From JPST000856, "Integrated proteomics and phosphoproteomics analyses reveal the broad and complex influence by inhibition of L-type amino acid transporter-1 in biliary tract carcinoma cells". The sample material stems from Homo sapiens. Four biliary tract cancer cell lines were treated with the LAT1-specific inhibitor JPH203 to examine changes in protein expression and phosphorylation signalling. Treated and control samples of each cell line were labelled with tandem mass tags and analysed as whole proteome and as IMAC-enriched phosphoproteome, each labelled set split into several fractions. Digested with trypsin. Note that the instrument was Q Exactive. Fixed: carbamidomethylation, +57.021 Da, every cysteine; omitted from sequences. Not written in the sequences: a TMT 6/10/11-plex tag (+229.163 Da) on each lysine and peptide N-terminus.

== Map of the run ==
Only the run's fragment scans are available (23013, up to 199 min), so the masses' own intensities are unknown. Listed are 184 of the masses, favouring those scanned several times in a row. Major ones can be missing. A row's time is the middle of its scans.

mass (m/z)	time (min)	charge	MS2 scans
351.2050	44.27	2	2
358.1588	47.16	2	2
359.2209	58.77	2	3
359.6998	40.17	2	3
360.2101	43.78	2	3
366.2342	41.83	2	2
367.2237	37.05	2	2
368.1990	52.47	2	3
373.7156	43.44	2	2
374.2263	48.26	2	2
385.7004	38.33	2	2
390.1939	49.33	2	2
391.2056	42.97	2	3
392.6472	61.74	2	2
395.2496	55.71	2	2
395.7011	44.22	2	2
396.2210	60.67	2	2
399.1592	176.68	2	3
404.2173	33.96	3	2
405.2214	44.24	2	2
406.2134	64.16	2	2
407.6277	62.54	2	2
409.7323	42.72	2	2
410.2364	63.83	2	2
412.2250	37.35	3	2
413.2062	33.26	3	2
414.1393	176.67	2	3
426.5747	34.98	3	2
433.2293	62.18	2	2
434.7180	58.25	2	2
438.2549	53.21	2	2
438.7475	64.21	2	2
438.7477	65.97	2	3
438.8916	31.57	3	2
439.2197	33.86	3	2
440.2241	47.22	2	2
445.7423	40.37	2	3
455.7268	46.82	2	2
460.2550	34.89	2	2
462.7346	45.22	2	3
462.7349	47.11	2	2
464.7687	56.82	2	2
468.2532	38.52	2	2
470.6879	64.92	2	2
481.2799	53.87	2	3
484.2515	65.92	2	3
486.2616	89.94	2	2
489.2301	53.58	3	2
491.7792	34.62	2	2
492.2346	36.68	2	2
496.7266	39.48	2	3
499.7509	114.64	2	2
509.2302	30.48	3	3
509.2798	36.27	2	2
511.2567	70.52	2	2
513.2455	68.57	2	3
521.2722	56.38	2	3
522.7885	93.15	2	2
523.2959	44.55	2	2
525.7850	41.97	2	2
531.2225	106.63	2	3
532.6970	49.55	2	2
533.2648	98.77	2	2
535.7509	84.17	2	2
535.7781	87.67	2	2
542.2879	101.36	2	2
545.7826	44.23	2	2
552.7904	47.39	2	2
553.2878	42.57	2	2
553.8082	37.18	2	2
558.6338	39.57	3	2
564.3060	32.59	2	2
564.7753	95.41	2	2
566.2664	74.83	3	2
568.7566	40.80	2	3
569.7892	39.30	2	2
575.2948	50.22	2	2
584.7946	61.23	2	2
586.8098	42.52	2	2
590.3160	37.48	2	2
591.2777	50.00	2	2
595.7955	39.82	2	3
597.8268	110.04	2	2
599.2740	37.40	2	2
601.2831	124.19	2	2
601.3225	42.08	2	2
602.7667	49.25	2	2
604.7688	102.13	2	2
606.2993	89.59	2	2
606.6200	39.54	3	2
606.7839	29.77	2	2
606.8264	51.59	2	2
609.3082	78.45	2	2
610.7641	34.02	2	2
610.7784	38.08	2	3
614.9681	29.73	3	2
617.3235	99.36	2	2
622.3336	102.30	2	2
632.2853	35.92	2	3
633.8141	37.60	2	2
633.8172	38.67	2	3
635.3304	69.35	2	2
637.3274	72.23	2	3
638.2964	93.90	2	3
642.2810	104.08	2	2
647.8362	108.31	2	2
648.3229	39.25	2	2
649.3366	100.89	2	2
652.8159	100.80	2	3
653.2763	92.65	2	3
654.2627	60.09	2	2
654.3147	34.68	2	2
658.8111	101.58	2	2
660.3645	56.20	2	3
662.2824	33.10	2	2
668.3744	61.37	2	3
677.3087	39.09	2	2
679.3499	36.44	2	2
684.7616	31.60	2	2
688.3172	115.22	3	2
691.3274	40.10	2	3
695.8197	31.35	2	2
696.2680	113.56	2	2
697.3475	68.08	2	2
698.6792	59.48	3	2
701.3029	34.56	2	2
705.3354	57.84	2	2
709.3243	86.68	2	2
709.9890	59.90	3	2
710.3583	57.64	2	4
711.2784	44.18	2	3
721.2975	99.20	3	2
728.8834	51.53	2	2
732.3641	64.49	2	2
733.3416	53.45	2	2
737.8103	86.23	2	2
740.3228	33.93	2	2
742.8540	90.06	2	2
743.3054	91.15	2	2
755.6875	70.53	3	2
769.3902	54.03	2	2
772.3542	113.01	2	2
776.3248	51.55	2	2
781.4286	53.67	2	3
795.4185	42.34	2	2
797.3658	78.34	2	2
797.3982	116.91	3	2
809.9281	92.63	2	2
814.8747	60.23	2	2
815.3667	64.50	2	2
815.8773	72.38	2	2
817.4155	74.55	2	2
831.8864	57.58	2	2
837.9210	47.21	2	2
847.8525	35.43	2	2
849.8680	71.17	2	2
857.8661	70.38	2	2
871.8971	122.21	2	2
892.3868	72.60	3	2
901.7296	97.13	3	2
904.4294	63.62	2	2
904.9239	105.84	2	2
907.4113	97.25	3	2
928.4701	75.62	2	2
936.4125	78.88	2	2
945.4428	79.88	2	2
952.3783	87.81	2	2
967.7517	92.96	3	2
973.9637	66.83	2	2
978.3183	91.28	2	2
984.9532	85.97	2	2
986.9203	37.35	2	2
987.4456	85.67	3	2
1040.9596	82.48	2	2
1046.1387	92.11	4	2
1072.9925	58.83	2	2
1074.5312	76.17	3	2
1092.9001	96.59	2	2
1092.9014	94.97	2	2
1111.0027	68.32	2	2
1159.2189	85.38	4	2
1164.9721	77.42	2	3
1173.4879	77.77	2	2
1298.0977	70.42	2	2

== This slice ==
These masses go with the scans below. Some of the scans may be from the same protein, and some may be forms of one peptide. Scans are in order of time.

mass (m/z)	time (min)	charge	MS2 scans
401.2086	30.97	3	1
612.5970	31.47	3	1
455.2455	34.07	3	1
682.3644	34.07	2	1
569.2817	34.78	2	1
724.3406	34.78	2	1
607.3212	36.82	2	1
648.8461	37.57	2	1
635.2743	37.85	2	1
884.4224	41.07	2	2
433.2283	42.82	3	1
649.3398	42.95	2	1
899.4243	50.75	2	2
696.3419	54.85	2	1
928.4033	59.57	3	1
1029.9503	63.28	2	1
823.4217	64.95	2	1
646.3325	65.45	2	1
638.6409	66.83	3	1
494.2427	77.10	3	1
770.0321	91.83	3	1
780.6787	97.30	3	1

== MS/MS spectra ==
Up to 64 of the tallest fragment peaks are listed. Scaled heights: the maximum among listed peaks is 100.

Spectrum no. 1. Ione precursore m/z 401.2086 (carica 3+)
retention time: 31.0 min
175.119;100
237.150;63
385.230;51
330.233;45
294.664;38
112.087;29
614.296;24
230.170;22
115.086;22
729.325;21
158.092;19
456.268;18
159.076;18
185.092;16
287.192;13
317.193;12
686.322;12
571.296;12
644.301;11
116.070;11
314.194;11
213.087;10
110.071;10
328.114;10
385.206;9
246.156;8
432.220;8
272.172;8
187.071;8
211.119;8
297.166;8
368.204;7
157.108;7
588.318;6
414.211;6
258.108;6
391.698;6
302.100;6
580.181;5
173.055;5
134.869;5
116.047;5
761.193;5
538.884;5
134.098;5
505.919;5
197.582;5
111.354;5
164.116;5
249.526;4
Proposed sequence: GDPDDAARR, leaning, 70%
Source protein: Neurochondrin (NCDN, Q9UBB6), if the peptide is right
Interpreted peaks:
immonium R-NH3: 112.087
y1-H2O: 157.108
y1-NH3: 158.092
internal DA-CO: 159.076
y1: 175.119
internal DP-CO: 185.092
internal DA: 187.071
internal DP: 213.087
tag ion: 230.170
y4 2+: 237.150
internal DAA: 258.108
b1: 287.192
y5 2+: 294.664
internal DDA: 302.100
y2-NH3: 314.194
internal DPD: 328.114
y3-NH3: 385.230
y7-H2O 2+: 391.698
internal DAAR: 414.211
y4-NH3: 456.268
y5-NH3: 571.296
y5: 588.318
b4: 614.296
y6-NH3: 686.322
b5: 729.325

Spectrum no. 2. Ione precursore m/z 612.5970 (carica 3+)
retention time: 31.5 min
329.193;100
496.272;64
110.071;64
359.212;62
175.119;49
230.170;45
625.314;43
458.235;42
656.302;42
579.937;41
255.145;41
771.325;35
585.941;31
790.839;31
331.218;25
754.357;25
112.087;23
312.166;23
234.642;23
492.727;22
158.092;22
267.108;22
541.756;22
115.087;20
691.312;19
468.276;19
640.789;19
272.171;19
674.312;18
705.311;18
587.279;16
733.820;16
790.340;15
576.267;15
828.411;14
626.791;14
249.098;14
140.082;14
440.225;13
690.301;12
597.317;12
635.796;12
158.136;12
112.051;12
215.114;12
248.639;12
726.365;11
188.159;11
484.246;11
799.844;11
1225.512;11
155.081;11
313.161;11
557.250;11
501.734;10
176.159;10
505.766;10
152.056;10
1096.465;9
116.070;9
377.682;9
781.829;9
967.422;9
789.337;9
Proposed sequence: EHEEGRDS(+79.97)EEGPR, confident, 99%
Source protein: Hepatoma-derived growth factor-related protein 2 (HDGFL2, Q7Z4V5)
Interpreted peaks:
immonium H: 110.071
immonium R-NH3: 112.087
internal GP: 155.081
y1-NH3: 158.092
y1: 175.119
tag ion: 230.170
b2 2+: 248.639
internal HE-H2O: 249.098
y2-NH3: 255.145
internal HE: 267.108
y2: 272.171
y3-NH3: 312.166
b3 2+: 313.161
y3: 329.193
a1: 331.218
b1: 359.212
b4 2+: 377.682
y4-H2O: 440.225
y4: 458.235
a2: 468.276
b6 2+: 484.246
y9-H3PO4 2+: 492.727
b2: 496.272
b7 2+: 541.756
y10-H3PO4 2+: 557.250
b8-H3PO4 2+: 576.267
precursor-H3PO4 3+: 579.937
y5: 587.279
a3: 597.317
b3: 625.314
b9-H3PO4 2+: 640.789
y6-H3PO4: 656.302
y12-H3PO4 2+: 690.301
b10-H3PO4 2+: 705.311
a4: 726.365
b11-H3PO4 2+: 733.820
b4: 754.357
y7-H3PO4: 771.325

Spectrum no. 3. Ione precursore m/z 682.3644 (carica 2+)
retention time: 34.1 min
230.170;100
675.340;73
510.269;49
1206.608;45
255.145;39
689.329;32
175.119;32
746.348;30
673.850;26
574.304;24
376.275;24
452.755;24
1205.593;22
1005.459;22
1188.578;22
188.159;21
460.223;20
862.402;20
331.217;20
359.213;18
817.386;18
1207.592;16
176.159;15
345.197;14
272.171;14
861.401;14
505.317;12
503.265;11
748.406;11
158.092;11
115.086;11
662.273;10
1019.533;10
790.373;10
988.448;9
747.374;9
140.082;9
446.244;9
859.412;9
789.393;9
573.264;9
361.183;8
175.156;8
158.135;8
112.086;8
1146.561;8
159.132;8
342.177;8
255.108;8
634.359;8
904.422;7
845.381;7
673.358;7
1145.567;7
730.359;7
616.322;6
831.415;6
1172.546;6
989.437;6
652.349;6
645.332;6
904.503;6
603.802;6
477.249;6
Proposed sequence: DDRNEEK, confident, 99%
Source protein: Ezrin (EZR, P15311)
Interpreted peaks:
immonium R-NH3: 112.086
tag ion: 230.170
b1: 345.197
y1: 376.275
y5 2+: 452.755
b2: 460.223
y2: 505.317
y6 2+: 510.269
b3: 616.322
y3: 634.359
precursor-H2O 2+: 673.358
precursor-NH3 2+: 673.850
y4: 748.406
a5: 831.415
b5: 859.412
y5: 904.503
b6: 988.448
y6: 1019.533

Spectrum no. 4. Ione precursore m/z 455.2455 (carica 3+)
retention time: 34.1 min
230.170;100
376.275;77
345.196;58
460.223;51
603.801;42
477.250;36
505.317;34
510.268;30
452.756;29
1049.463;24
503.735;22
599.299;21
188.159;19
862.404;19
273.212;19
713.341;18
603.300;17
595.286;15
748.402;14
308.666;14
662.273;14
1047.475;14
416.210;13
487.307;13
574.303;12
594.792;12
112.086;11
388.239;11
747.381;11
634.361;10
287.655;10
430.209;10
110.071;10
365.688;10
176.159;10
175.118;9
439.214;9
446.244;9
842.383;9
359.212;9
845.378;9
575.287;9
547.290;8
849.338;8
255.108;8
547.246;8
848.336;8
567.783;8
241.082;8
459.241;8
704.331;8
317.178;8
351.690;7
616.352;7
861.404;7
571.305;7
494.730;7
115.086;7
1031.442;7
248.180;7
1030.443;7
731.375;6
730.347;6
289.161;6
The same neutral mass as scan 3, at another charge and at about the same time. Recurring here: that scan's b1, b2, y1, y2, y3, y4, y5 2+ and y6 2+.
Proposed sequence: DDRNEEK, confident, 99%
Source protein: Ezrin (EZR, P15311)
Interpreted peaks:
immonium R-NH3: 112.086
tag ion: 230.170
b3 2+: 308.666
b1: 345.196
b4 2+: 365.688
y1: 376.275
b5 2+: 430.209
y5 2+: 452.756
b2: 460.223
y2-H2O: 487.307
b6 2+: 494.730
y2: 505.317
y6 2+: 510.268
b3-NH3: 599.299
y3-H2O: 616.352
y3: 634.361
b4-NH3: 713.341
y4-NH3: 731.375
y4: 748.402
b5-NH3: 842.383

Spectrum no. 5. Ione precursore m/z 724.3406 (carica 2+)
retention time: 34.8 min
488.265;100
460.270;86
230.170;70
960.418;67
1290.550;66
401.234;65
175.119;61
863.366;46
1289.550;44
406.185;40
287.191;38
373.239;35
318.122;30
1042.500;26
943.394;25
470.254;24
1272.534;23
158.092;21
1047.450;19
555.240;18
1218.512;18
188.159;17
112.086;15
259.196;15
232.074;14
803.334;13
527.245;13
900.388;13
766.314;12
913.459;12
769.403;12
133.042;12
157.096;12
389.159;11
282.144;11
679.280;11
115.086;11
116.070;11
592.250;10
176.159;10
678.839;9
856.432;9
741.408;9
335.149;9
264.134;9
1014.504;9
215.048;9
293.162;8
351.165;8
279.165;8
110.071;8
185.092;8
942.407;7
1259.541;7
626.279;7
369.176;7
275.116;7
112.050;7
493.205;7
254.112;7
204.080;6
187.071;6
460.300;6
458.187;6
Proposed sequence: GNSPPSSGEACR, confident, 99%
Source protein: N-alpha-acetyltransferase 10 (NAA10, P41227)
Interpreted peaks:
immonium R-NH3: 112.086
immonium C(cam): 133.042
internal SP-CO: 157.096
y1-NH3: 158.092
y1: 175.119
internal SP: 185.092
internal GE: 187.071
internal AC-CO: 204.080
tag ion: 230.170
internal AC: 232.074
a1: 259.196
internal SPP-H2O: 264.134
internal SPP: 282.144
b1: 287.191
y2-NH3: 318.122
y2: 335.149
internal SPPS: 369.176
a2: 373.239
y3-NH3: 389.159
b2: 401.234
y3: 406.185
internal PSSGE: 458.187
a3: 460.270
b3-H2O: 470.254
b3: 488.265
internal PPSSGE: 555.240
y5: 592.250
y6: 679.280
a6: 741.408
y7: 766.314
b6: 769.403
b7: 856.432
y8: 863.366
b8: 913.459
y9-H2O: 942.407
y9-NH3: 943.394
y9: 960.418
a9: 1014.504
b9: 1042.500
y10: 1047.450

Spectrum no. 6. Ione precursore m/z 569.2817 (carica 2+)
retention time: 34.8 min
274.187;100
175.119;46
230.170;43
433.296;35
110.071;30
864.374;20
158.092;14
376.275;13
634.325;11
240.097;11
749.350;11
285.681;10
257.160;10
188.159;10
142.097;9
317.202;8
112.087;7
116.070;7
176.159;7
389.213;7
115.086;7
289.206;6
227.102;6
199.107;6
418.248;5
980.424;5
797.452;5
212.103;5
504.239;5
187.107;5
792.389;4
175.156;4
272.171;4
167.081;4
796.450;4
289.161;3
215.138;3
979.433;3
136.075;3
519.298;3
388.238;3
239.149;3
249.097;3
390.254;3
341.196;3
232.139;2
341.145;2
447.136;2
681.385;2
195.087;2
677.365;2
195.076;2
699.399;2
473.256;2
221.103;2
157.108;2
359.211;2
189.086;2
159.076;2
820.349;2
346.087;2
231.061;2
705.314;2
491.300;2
Proposed sequence: STTDN(+0.98)DVR, confident, 99%
Source protein: Ankycorbin (RAI14, Q9P0K7)
Interpreted peaks:
immonium R-NH3: 112.087
y1-H2O: 157.108
y1-NH3: 158.092
y1: 175.119
tag ion: 230.170
internal DN(+0.98): 231.061
y2-NH3: 257.160
y2: 274.187
a1: 289.206
b1: 317.202
internal DN(+0.98)D: 346.087
y3: 389.213
a2: 390.254
b2: 418.248
internal TDN(+0.98)D: 447.136
a3: 491.300
y4: 504.239
b3: 519.298
b4: 634.325
b5: 749.350
b6: 864.374

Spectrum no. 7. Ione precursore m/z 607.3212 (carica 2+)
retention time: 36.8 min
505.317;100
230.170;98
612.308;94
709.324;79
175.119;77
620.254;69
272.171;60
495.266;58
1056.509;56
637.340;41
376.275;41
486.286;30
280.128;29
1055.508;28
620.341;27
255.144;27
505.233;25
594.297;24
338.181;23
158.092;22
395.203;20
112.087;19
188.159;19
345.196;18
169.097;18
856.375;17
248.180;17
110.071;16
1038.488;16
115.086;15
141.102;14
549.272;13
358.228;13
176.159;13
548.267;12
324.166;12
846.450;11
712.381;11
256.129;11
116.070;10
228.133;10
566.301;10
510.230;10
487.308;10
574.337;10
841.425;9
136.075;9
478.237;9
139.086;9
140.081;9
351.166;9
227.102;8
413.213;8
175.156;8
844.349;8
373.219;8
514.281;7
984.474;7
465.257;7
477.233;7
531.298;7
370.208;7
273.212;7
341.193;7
Proposed sequence: GAQPEETPR, confident, 99%
Source protein: Neutral alpha-glucosidase AB (GANAB, Q14697)
Interpreted peaks:
immonium R-NH3: 112.087
y1-NH3: 158.092
y1: 175.119
tag ion: 230.170
y2-NH3: 255.144
y2: 272.171
b2: 358.228
y3: 373.219
b3: 486.286
b5: 712.381
b6: 841.425

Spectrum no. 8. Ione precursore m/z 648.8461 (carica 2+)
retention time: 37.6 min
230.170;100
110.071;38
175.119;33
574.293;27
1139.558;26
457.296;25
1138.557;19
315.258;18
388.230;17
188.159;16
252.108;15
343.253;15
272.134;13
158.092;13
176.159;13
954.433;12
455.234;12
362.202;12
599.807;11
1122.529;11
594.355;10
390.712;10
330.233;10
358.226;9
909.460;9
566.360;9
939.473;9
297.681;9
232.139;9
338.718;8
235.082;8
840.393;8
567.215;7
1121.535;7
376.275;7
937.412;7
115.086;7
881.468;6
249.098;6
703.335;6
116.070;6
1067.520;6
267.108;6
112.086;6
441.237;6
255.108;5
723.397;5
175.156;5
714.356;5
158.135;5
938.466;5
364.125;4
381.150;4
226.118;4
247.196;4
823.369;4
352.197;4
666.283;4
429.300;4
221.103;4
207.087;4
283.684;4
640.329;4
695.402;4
Proposed sequence: INHEGEVNR, confident, 99%
Source protein: Histone-binding protein RBBP4 (RBBP4, Q09028) (or a close relative)
Interpreted peaks:
immonium H: 110.071
immonium R-NH3: 112.086
y1-NH3: 158.092
y1: 175.119
tag ion: 230.170
internal HE-H2O: 249.098
internal NH: 252.108
internal HE: 267.108
y2-NH3: 272.134
a1: 315.258
b1: 343.253
b4 2+: 362.202
internal NHE: 381.150
y3: 388.230
b5 2+: 390.712
a2: 429.300
b6 2+: 455.234
b2: 457.296
a3: 566.360
y5: 574.293
b3: 594.355
precursor-NH3 2+: 640.329
a4: 695.402
y6: 703.335
b4: 723.397
y7-NH3: 823.369
y7: 840.393
a6: 881.468
b6: 909.460
y8-NH3: 937.412
y8: 954.433

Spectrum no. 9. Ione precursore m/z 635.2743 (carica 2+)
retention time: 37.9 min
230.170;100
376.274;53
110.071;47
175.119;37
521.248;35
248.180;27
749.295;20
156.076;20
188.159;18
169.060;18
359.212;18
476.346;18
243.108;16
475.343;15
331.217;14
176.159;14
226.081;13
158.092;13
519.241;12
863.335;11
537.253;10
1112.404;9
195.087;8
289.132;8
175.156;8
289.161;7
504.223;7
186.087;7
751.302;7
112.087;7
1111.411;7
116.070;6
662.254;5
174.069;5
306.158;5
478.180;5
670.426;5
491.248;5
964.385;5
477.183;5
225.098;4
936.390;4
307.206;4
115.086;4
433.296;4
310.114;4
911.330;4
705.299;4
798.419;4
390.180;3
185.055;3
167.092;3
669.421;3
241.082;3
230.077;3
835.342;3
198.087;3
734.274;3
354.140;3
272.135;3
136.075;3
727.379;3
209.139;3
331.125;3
Proposed sequence: ECN(+0.98)DNTMR, leaning, 75%
Source protein: Anoctamin-10 (ANO10, Q9NW15), if the peptide is right
Interpreted peaks:
immonium R-NH3: 112.087
y1-NH3: 158.092
y1: 175.119
tag ion: 230.170
y2-NH3: 289.132
y2: 306.158
internal DNT: 331.125
a1: 331.217
b1: 359.212
y3-NH3: 390.180
a2: 491.248
y4-NH3: 504.223
b2: 519.241
y4: 521.248
y6-NH3: 734.274
b4: 749.295
y6: 751.302
a5: 835.342
b5: 863.335
y7: 911.330
a6: 936.390
b6: 964.385

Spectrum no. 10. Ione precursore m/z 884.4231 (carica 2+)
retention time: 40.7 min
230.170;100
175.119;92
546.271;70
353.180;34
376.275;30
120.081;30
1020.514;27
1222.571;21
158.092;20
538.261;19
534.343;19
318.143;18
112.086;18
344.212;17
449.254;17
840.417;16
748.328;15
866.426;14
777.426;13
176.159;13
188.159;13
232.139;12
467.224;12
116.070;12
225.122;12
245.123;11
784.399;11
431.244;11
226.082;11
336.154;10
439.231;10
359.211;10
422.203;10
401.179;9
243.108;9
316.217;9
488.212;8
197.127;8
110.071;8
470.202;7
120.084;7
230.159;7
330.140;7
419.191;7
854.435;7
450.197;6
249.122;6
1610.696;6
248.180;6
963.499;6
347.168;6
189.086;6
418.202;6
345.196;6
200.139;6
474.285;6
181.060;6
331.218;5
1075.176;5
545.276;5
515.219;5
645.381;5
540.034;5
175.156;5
Proposed sequence: NSN(+0.98)SDGGEGGEGTK, confident, 99%
Source protein: ADP-ribosylation factor GTPase-activating protein 1 (ARFGAP1, Q8N6T3)
Interpreted peaks:
tag ion: 230.170
a1: 316.217
b1: 344.212
y1: 376.275
b2: 431.244
y3: 534.343
b3: 546.271
y4-H2O: 645.381
b5: 748.328
y6: 777.426
y8: 963.499
y9: 1020.514
y11: 1222.571

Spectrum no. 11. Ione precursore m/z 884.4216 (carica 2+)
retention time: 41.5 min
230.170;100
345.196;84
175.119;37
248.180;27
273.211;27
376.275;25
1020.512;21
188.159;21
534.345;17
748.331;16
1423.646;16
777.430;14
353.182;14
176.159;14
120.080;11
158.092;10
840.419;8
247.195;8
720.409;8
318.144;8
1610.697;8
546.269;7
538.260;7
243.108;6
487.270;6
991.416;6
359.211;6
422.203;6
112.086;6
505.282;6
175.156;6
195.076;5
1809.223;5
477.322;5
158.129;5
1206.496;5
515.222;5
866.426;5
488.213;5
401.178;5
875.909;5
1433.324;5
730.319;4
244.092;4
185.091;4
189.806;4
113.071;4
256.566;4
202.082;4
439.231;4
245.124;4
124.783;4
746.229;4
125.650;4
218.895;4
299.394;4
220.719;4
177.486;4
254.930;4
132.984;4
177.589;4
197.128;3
The same precursor as scan 10. A modification may sit on another residue here, which would move the fragments between the two sites. Recurring here: scan 10's b3, b5, y1, y3, y6 and y9.
Proposed sequence: N(+0.98)SNSDGGEGGEGTK, confident, 99%
Source protein: ADP-ribosylation factor GTPase-activating protein 1 (ARFGAP1, Q8N6T3)
Interpreted peaks:
tag ion: 230.170
internal GGE: 244.092
b1: 345.196
y1: 376.275
y2: 477.322
y3: 534.345
b3: 546.269
y5: 720.409
b5-H2O: 730.319
b5: 748.331
y6: 777.430
precursor-NH3 2+: 875.909
b8: 991.416
y9: 1020.512
y13: 1423.646

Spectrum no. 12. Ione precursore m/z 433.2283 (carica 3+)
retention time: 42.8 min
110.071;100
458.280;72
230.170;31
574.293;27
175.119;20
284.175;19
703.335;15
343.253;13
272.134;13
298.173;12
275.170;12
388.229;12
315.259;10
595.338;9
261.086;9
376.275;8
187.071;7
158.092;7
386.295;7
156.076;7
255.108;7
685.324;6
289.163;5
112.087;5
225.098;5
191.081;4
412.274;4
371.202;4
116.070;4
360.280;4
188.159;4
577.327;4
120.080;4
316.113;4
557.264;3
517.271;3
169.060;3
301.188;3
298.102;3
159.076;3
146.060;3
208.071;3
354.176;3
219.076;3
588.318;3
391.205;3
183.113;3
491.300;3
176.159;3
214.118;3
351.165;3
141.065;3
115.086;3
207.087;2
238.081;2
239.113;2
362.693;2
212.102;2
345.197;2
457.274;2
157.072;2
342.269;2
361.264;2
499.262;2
Relative to scan 8, the neutral mass is about 0.99 Da heavier. Shared peaks include scan 8's b1, y1, y3, y5 and y6. Moved by the same mass, divided by the ion's charge: scan 8's b2 to 458.280, b3 to 595.338, b4 2+ to 362.693, b5 2+ to 391.205.
Proposed sequence: IN(+0.98)HEGEVNR, confident, 99%
Source protein: Histone-binding protein RBBP4 (RBBP4, Q09028) (or a close relative)
Interpreted peaks:
immonium H: 110.071
immonium R-NH3: 112.087
y1-NH3: 158.092
internal EG-CO: 159.076
internal EG-H2O: 169.060
y1: 175.119
internal EG: 187.071
internal VN: 214.118
tag ion: 230.170
y2-NH3: 272.134
y2: 289.163
internal EGE-H2O: 298.102
b3 2+: 298.173
a1: 315.259
internal EGE: 316.113
b1: 343.253
b4 2+: 362.693
y3-NH3: 371.202
y3: 388.229
b5 2+: 391.205
b2: 458.280
y4-H2O: 499.262
y4: 517.271
y5-NH3: 557.264
y5: 574.293
b3-H2O: 577.327
b3: 595.338
y6-H2O: 685.324
y6: 703.335

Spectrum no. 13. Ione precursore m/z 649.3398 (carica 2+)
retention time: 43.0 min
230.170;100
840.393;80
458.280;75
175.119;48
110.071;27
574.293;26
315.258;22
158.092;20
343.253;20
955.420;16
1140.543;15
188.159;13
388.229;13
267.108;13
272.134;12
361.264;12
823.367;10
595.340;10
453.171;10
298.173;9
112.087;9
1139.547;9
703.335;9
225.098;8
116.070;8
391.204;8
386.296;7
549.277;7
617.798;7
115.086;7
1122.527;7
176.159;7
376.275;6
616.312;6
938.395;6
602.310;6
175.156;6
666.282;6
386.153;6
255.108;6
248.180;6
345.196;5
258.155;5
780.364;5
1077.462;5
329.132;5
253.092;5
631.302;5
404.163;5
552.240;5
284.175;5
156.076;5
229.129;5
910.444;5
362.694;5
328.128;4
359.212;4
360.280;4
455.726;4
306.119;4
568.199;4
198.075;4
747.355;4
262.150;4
The same neutral mass as scan 12, at another charge and at about the same time. Recurring here: that scan's b2, b3, b4 2+, b5 2+, y1, y3, y5 and y6.
Proposed sequence: IN(+0.98)HEGEVNR, confident, 99%
Source protein: Histone-binding protein RBBP4 (RBBP4, Q09028) (or a close relative)
Interpreted peaks:
immonium H: 110.071
immonium R-NH3: 112.087
y1-NH3: 158.092
y1: 175.119
internal N(+0.98)H-CO: 225.098
tag ion: 230.170
internal N(+0.98)H: 253.092
internal HE: 267.108
y2-NH3: 272.134
a1: 315.258
b1: 343.253
b4 2+: 362.694
y3: 388.229
b5 2+: 391.204
internal HEGE: 453.171
b6 2+: 455.726
b2: 458.280
y5: 574.293
b3: 595.340
y6: 703.335
y7-NH3: 823.367
y7: 840.393
b6: 910.444
y8-NH3: 938.395
y8: 955.420

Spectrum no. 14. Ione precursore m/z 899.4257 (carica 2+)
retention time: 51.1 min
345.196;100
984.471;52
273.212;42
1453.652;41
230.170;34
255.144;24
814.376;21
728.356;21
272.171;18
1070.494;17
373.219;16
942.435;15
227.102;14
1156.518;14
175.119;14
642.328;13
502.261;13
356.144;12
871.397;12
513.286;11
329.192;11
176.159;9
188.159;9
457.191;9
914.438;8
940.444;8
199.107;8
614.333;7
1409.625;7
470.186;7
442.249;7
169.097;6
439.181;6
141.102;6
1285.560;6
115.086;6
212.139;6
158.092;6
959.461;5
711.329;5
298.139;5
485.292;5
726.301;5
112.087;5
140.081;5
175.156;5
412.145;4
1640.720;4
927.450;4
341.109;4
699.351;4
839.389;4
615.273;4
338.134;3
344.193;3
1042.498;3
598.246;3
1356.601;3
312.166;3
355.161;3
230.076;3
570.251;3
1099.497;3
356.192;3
Against scan 7, the neutral mass is about 584.21 Da heavier. Shared peaks include that scan's y1, y2 and y3. Moved by the same mass: that scan's b2 to 942.435 (b8 here), b3 to 1070.494 (b9 here).
Proposed sequence: DPAEGDGAQPEETPR, confident, 99%
Source protein: Neutral alpha-glucosidase AB (GANAB, Q14697)
Interpreted peaks:
immonium R-NH3: 112.087
internal PA-CO: 141.102
y1-NH3: 158.092
internal PA: 169.097
y1: 175.119
internal TP: 199.107
internal PE: 227.102
internal GDG: 230.076
tag ion: 230.170
y2-NH3: 255.144
y2: 272.171
internal PAE: 298.139
internal PEE-H2O: 338.134
b1: 345.196
internal QPE: 355.161
internal PEE: 356.144
y3-NH3: 356.192
y3: 373.219
b2: 442.249
internal PEET: 457.191
internal PAEGD: 470.186
a3: 485.292
y4: 502.261
b3: 513.286
y11-NH3 2+: 570.251
a4: 614.333
b4: 642.328
b5: 699.351
y6-NH3: 711.329
y6: 728.356
b6: 814.376
y7-NH3: 839.389
b7: 871.397
a8: 914.438
y8: 927.450
b8: 942.435
y9: 984.471
a9: 1042.498
b9: 1070.494
y10: 1099.497
y11: 1156.518
y12: 1285.560
y13: 1356.601
y14: 1453.652

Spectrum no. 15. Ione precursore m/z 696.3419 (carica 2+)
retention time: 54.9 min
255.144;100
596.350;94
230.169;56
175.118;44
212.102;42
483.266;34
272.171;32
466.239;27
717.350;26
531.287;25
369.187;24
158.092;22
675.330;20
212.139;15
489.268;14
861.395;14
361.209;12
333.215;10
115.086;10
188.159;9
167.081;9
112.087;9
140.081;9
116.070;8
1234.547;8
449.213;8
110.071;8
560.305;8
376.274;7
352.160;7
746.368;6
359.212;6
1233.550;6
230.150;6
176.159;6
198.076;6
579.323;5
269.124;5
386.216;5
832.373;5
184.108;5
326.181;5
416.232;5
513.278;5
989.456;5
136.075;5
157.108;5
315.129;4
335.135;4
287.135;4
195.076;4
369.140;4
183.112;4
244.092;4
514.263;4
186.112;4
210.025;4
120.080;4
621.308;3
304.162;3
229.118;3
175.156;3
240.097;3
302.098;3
Proposed sequence: MQAN(+0.98)ADQVER, confident, 99%
Source protein: Envoplakin (EVPL, Q92817)
Interpreted peaks:
immonium R-NH3: 112.087
y1-H2O: 157.108
y1-NH3: 158.092
y1: 175.118
tag ion: 230.169
y2-NH3: 287.135
internal N(+0.98)AD: 302.098
y2: 304.162
internal QAN(+0.98): 315.129
a1: 333.215
b1: 361.209
b2: 489.268
y4-H2O: 513.278
y4-NH3: 514.263
y4: 531.287
b3: 560.305
b4: 675.330
y6: 717.350
b5: 746.368
y7: 832.373
b6: 861.395
b7: 989.456

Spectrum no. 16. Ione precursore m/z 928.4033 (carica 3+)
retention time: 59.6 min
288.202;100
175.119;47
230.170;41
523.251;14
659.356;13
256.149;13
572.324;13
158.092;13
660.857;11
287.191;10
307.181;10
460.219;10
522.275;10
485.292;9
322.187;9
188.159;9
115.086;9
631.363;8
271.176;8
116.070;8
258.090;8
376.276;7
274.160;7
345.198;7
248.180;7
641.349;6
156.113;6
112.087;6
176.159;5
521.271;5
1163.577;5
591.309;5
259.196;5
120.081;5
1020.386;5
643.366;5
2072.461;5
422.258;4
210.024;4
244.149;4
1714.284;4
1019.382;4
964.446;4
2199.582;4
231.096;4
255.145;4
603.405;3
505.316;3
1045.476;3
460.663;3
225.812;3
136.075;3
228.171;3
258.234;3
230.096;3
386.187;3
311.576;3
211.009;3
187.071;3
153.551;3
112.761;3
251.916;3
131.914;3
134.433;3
Proposed sequence: GPTSSPCEEEGDEGEEDRTSDLR as its M+2 isotope, fairly confident, 90%
Source protein: Zinc finger CCCH domain-containing protein 18 (ZC3H18, Q86VM9)
Interpreted peaks:
immonium R-NH3: 112.087
y1-NH3: 158.092
y1: 175.119
internal EG: 187.071
internal PC-CO: 230.096
tag ion: 230.170
internal PC: 258.090
a1: 259.196
y2-NH3: 271.176
b1: 287.191
y2: 288.202
b3: 485.292
b4: 572.324
y5: 591.309
a5: 631.363
b5-H2O: 641.349
b5: 659.356
b8: 1045.476

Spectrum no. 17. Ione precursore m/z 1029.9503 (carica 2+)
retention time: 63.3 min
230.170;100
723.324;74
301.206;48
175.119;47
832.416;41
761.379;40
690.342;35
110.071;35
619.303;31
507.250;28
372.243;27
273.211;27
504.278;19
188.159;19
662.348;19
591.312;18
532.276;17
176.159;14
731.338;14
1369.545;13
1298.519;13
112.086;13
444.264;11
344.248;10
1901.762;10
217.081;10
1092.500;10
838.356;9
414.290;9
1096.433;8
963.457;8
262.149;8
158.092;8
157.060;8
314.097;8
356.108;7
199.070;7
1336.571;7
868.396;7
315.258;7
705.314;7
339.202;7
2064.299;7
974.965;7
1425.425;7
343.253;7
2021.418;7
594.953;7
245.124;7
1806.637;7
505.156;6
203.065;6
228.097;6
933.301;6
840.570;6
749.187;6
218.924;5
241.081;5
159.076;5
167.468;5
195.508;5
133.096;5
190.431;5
Proposed sequence: AACSAAAMEEDSEASSSR, confident, 99%
Source protein: Ubiquitin-protein ligase E3A (UBE3A, Q05086)
Interpreted peaks:
immonium R-NH3: 112.086
y1-NH3: 158.092
internal SA: 159.076
y1: 175.119
internal SE-H2O: 199.070
internal DS: 203.065
internal SE: 217.081
tag ion: 230.170
y2-NH3: 245.124
y2: 262.149
a1: 273.211
b1: 301.206
a2: 344.248
b2: 372.243
a3: 504.278
internal MEED: 505.156
y5: 507.250
b3: 532.276
a4: 591.312
b4: 619.303
a5: 662.348
b5: 690.342
y7-H2O: 705.314
y7: 723.324
b6: 761.379
b7: 832.416
y8: 838.356
b8: 963.457
b9: 1092.500
y10: 1096.433
y12: 1298.519
b11: 1336.571
y13: 1369.545

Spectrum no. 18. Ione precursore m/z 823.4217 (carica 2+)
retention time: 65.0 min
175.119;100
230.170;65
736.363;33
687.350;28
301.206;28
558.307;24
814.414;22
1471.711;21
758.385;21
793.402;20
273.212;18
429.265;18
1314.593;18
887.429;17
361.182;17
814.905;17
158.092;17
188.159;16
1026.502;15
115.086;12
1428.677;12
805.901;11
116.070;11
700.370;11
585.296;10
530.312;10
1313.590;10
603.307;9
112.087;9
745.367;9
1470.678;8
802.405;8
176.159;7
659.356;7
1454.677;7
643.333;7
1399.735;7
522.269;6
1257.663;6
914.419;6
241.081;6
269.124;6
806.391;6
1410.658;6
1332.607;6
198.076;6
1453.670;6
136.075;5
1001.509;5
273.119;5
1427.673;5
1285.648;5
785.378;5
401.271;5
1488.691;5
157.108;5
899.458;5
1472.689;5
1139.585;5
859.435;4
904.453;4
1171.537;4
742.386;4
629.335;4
Proposed sequence: AQEEAERLEADR, confident, 99%
Source protein: Ezrin (EZR, P15311)
Interpreted peaks:
immonium R-NH3: 112.087
y1-H2O: 157.108
y1-NH3: 158.092
y1: 175.119
tag ion: 230.170
y2-NH3: 273.119
a1: 273.212
b1: 301.206
y3: 361.182
a2: 401.271
b2: 429.265
b7 2+: 522.269
a3: 530.312
b3: 558.307
y5-H2O: 585.296
y5: 603.307
b9 2+: 643.333
a4: 659.356
b4: 687.350
b11 2+: 736.363
y6-NH3: 742.386
b5: 758.385
precursor-H2O 2+: 814.414
precursor-NH3 2+: 814.905
a6: 859.435
b6: 887.429
b7-NH3: 1026.502
b8-NH3: 1139.585
a9: 1257.663
b9: 1285.648
b11: 1471.711

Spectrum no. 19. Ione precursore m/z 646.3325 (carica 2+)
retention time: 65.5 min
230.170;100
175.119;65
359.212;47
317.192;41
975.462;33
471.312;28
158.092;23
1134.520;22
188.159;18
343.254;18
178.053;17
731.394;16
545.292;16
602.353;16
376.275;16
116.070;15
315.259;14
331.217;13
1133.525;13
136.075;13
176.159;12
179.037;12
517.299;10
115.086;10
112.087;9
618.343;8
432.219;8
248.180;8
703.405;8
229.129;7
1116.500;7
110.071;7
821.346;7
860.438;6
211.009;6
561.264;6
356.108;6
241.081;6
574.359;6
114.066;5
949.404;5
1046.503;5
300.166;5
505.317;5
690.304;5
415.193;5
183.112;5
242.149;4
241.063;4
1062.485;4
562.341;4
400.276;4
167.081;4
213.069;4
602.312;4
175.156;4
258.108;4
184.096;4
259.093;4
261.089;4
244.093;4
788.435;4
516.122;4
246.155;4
Proposed sequence: LQMEEDAAR, confident, 99%
Source protein: Envoplakin (EVPL, Q92817)
Interpreted peaks:
immonium R-NH3: 112.087
y1-NH3: 158.092
y1: 175.119
y2-NH3: 229.129
tag ion: 230.170
internal EE-H2O: 241.081
y2: 246.155
internal DAA: 258.108
internal EE: 259.093
internal ME: 261.089
y3-NH3: 300.166
a1: 315.259
y3: 317.192
b1: 343.254
y4-NH3: 415.193
y4: 432.219
b2: 471.312
y5: 561.264
a3: 574.359
b3: 602.353
y6: 690.304
a4: 703.405
b4: 731.394
y7: 821.346
b5: 860.438
y8: 949.404
b6: 975.462
b7: 1046.503

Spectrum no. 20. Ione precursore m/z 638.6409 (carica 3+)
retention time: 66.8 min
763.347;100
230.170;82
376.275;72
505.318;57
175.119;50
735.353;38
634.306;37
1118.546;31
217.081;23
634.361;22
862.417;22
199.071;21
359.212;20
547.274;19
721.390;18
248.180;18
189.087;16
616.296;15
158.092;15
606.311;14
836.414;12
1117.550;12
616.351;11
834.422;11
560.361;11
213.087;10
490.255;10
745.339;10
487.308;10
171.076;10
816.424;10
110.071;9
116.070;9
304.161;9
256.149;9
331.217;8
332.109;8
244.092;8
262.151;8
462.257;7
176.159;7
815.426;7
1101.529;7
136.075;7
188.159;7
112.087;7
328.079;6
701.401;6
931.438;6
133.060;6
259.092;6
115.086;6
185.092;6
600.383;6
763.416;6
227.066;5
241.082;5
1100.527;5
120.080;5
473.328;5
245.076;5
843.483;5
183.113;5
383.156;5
Proposed sequence: EMGSEVSEDSEEK, confident, 99%
Source protein: GRIP and coiled-coil domain-containing protein 2 (GCC2, Q8IWJ2)
Interpreted peaks:
internal SE-CO: 189.087
internal SE-H2O: 199.071
internal SE: 217.081
internal ED-H2O: 227.066
tag ion: 230.170
internal EE-H2O: 241.082
internal ED: 245.076
internal EE: 259.092
a1: 331.217
internal SED: 332.109
b1: 359.212
y1: 376.275
a2: 462.257
y2-H2O: 487.308
b2: 490.255
y2: 505.318
b3: 547.274
a4: 606.311
b4-H2O: 616.296
y3-H2O: 616.351
b4: 634.306
y3: 634.361
y4: 721.390
a5: 735.353
b5-H2O: 745.339
b5: 763.347
a6: 834.422
y5: 836.414
b6: 862.417
b7-H2O: 931.438

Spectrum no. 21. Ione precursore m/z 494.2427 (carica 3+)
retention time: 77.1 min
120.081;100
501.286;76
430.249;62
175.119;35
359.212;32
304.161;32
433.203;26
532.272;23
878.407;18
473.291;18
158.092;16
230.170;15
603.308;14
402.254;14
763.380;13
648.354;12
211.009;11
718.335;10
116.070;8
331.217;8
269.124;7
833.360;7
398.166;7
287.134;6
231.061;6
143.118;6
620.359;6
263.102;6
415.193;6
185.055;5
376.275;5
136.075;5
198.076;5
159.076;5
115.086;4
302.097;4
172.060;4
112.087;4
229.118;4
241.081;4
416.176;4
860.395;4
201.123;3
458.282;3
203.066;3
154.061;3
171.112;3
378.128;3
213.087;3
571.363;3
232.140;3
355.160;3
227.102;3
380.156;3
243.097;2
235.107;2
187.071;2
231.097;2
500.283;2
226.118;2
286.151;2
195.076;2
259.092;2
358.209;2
Proposed sequence: EAAFDDAVEER, confident, 99%
Source protein: Histone-binding protein RBBP4 (RBBP4, Q09028)
Interpreted peaks:
immonium R-NH3: 112.087
immonium F: 120.081
internal AV-CO: 143.118
y1-NH3: 158.092
internal DA-CO: 159.076
internal AV: 171.112
y1: 175.119
internal DA: 187.071
internal VE-CO: 201.123
internal DD-CO: 203.066
internal VE: 229.118
tag ion: 230.170
internal DD: 231.061
internal EE-CO: 231.097
internal FD-CO: 235.107
internal EE-H2O: 241.081
internal EE: 259.092
internal FD: 263.102
y2-H2O: 286.151
y2-NH3: 287.134
internal DDA: 302.097
y2: 304.161
a1: 331.217
b1: 359.212
internal FDD: 378.128
a2: 402.254
y3-H2O: 415.193
y3-NH3: 416.176
b2: 430.249
y3: 433.203
a3: 473.291
b3: 501.286
y4: 532.272
y5: 603.308
a4: 620.359
b4: 648.354
y6: 718.335
b5: 763.380
y7: 833.360
b6-H2O: 860.395
b6: 878.407

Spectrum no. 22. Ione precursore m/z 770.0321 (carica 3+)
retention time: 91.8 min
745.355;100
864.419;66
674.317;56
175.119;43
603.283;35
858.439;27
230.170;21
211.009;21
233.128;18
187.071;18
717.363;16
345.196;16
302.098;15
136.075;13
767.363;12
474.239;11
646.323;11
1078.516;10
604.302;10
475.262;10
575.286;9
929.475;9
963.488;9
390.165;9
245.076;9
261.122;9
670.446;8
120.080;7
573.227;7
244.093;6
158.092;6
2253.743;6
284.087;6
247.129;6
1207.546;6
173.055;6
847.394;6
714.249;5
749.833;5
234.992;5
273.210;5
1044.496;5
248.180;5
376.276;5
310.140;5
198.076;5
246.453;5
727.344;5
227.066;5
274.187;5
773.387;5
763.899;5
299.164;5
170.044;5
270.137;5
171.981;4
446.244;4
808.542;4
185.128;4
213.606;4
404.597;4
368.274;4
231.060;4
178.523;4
Proposed sequence: DEEAALADGEDVPYENSVR, confident, 99%
Source protein: Serine/threonine-protein kinase SMG1 (SMG1, Q96Q15)
Interpreted peaks:
immonium Y: 136.075
y1-NH3: 158.092
internal DG: 173.055
y1: 175.119
internal AL: 185.128
internal AD: 187.071
internal ED-H2O: 227.066
tag ion: 230.170
internal PY-CO: 233.128
internal EN: 244.093
internal ED: 245.076
internal PY: 261.122
y2: 274.187
internal DGE-H2O: 284.087
internal DGE: 302.098
b1: 345.196
internal PYE: 390.165
a2: 446.244
b2: 474.239
y4: 475.262
a3: 575.286
b3: 603.283
y5: 604.302
a4: 646.323
b4: 674.317
a5: 717.363
b5-H2O: 727.344
b5: 745.355
y6: 767.363
y7-NH3: 847.394
b6: 858.439
y7: 864.419
b7: 929.475
y8: 963.488
b8: 1044.496
y9: 1078.516
y10: 1207.546

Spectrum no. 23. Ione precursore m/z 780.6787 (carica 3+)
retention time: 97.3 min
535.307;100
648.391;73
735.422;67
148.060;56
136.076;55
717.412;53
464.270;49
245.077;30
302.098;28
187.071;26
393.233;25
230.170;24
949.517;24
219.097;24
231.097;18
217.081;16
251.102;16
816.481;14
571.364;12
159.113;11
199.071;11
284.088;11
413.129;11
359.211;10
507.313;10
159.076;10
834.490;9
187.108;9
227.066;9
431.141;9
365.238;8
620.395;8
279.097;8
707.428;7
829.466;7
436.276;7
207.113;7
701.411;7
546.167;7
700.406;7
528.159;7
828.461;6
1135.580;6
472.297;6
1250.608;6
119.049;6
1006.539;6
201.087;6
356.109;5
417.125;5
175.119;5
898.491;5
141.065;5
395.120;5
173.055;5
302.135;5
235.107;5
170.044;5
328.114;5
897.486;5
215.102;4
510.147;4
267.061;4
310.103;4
Proposed sequence: no peptide assigned

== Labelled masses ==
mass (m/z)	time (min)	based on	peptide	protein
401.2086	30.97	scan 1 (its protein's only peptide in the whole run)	GDPDDAARR (uncertain)	NCDN, if the peptide is right (rests on one peptide)
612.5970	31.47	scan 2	EHEEGRDS(+79.97)EEGPR	HDGFL2
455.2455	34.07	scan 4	DDRNEEK	EZR
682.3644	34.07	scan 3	DDRNEEK	EZR
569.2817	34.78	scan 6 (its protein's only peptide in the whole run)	STTDN(+0.98)DVR	RAI14 (rests on one peptide)
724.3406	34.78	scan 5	GNSPPSSGEACR	NAA10
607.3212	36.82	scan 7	GAQPEETPR	GANAB
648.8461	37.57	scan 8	INHEGEVNR	RBBP4 (or a close relative)
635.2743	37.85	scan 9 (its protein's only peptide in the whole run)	ECN(+0.98)DNTMR (uncertain)	ANO10, if the peptide is right (rests on one peptide)
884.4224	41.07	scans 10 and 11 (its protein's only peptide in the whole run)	N(+0.98)SNSDGGEGGEGTK	ARFGAP1 (rests on one peptide)
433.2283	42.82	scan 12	IN(+0.98)HEGEVNR	RBBP4 (or a close relative)
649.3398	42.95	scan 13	IN(+0.98)HEGEVNR	RBBP4 (or a close relative)
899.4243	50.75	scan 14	DPAEGDGAQPEETPR	GANAB
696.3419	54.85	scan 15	MQAN(+0.98)ADQVER	EVPL
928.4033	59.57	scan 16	GPTSSPCEEEGDEGEEDRTSDLR as its M+2 isotope	ZC3H18
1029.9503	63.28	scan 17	AACSAAAMEEDSEASSSR	UBE3A
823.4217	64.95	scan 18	AQEEAERLEADR	EZR
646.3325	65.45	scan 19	LQMEEDAAR	EVPL
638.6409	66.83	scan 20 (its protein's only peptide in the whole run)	EMGSEVSEDSEEK	GCC2 (rests on one peptide)
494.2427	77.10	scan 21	EAAFDDAVEER	RBBP4
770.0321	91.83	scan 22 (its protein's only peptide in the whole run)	DEEAALADGEDVPYENSVR	SMG1 (rests on one peptide)
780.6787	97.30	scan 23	unlabelled	-

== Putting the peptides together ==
- Scans 3, 4 and 18: 2 peptides of Ezrin (EZR, P15311). These scans cover residues 382-393 and 510-516 of its 586 residues.
- Scans 7 and 14: 2 peptides of Neutral alpha-glucosidase AB (GANAB, Q14697). These scans cover residues 192-206 of its 944 residues.
- Scans 8, 12, 13 and 21: 2 peptides of Histone-binding protein RBBP4 (RBBP4, Q09028). These scans cover residues 5-15 and 121-129 of its 425 residues. 1 of the peptides could also come from a close relative.
- Scans 15 and 19: 2 peptides of Envoplakin (EVPL, Q92817). These scans cover residues 46-55 and 1097-1105 of its 2033 residues.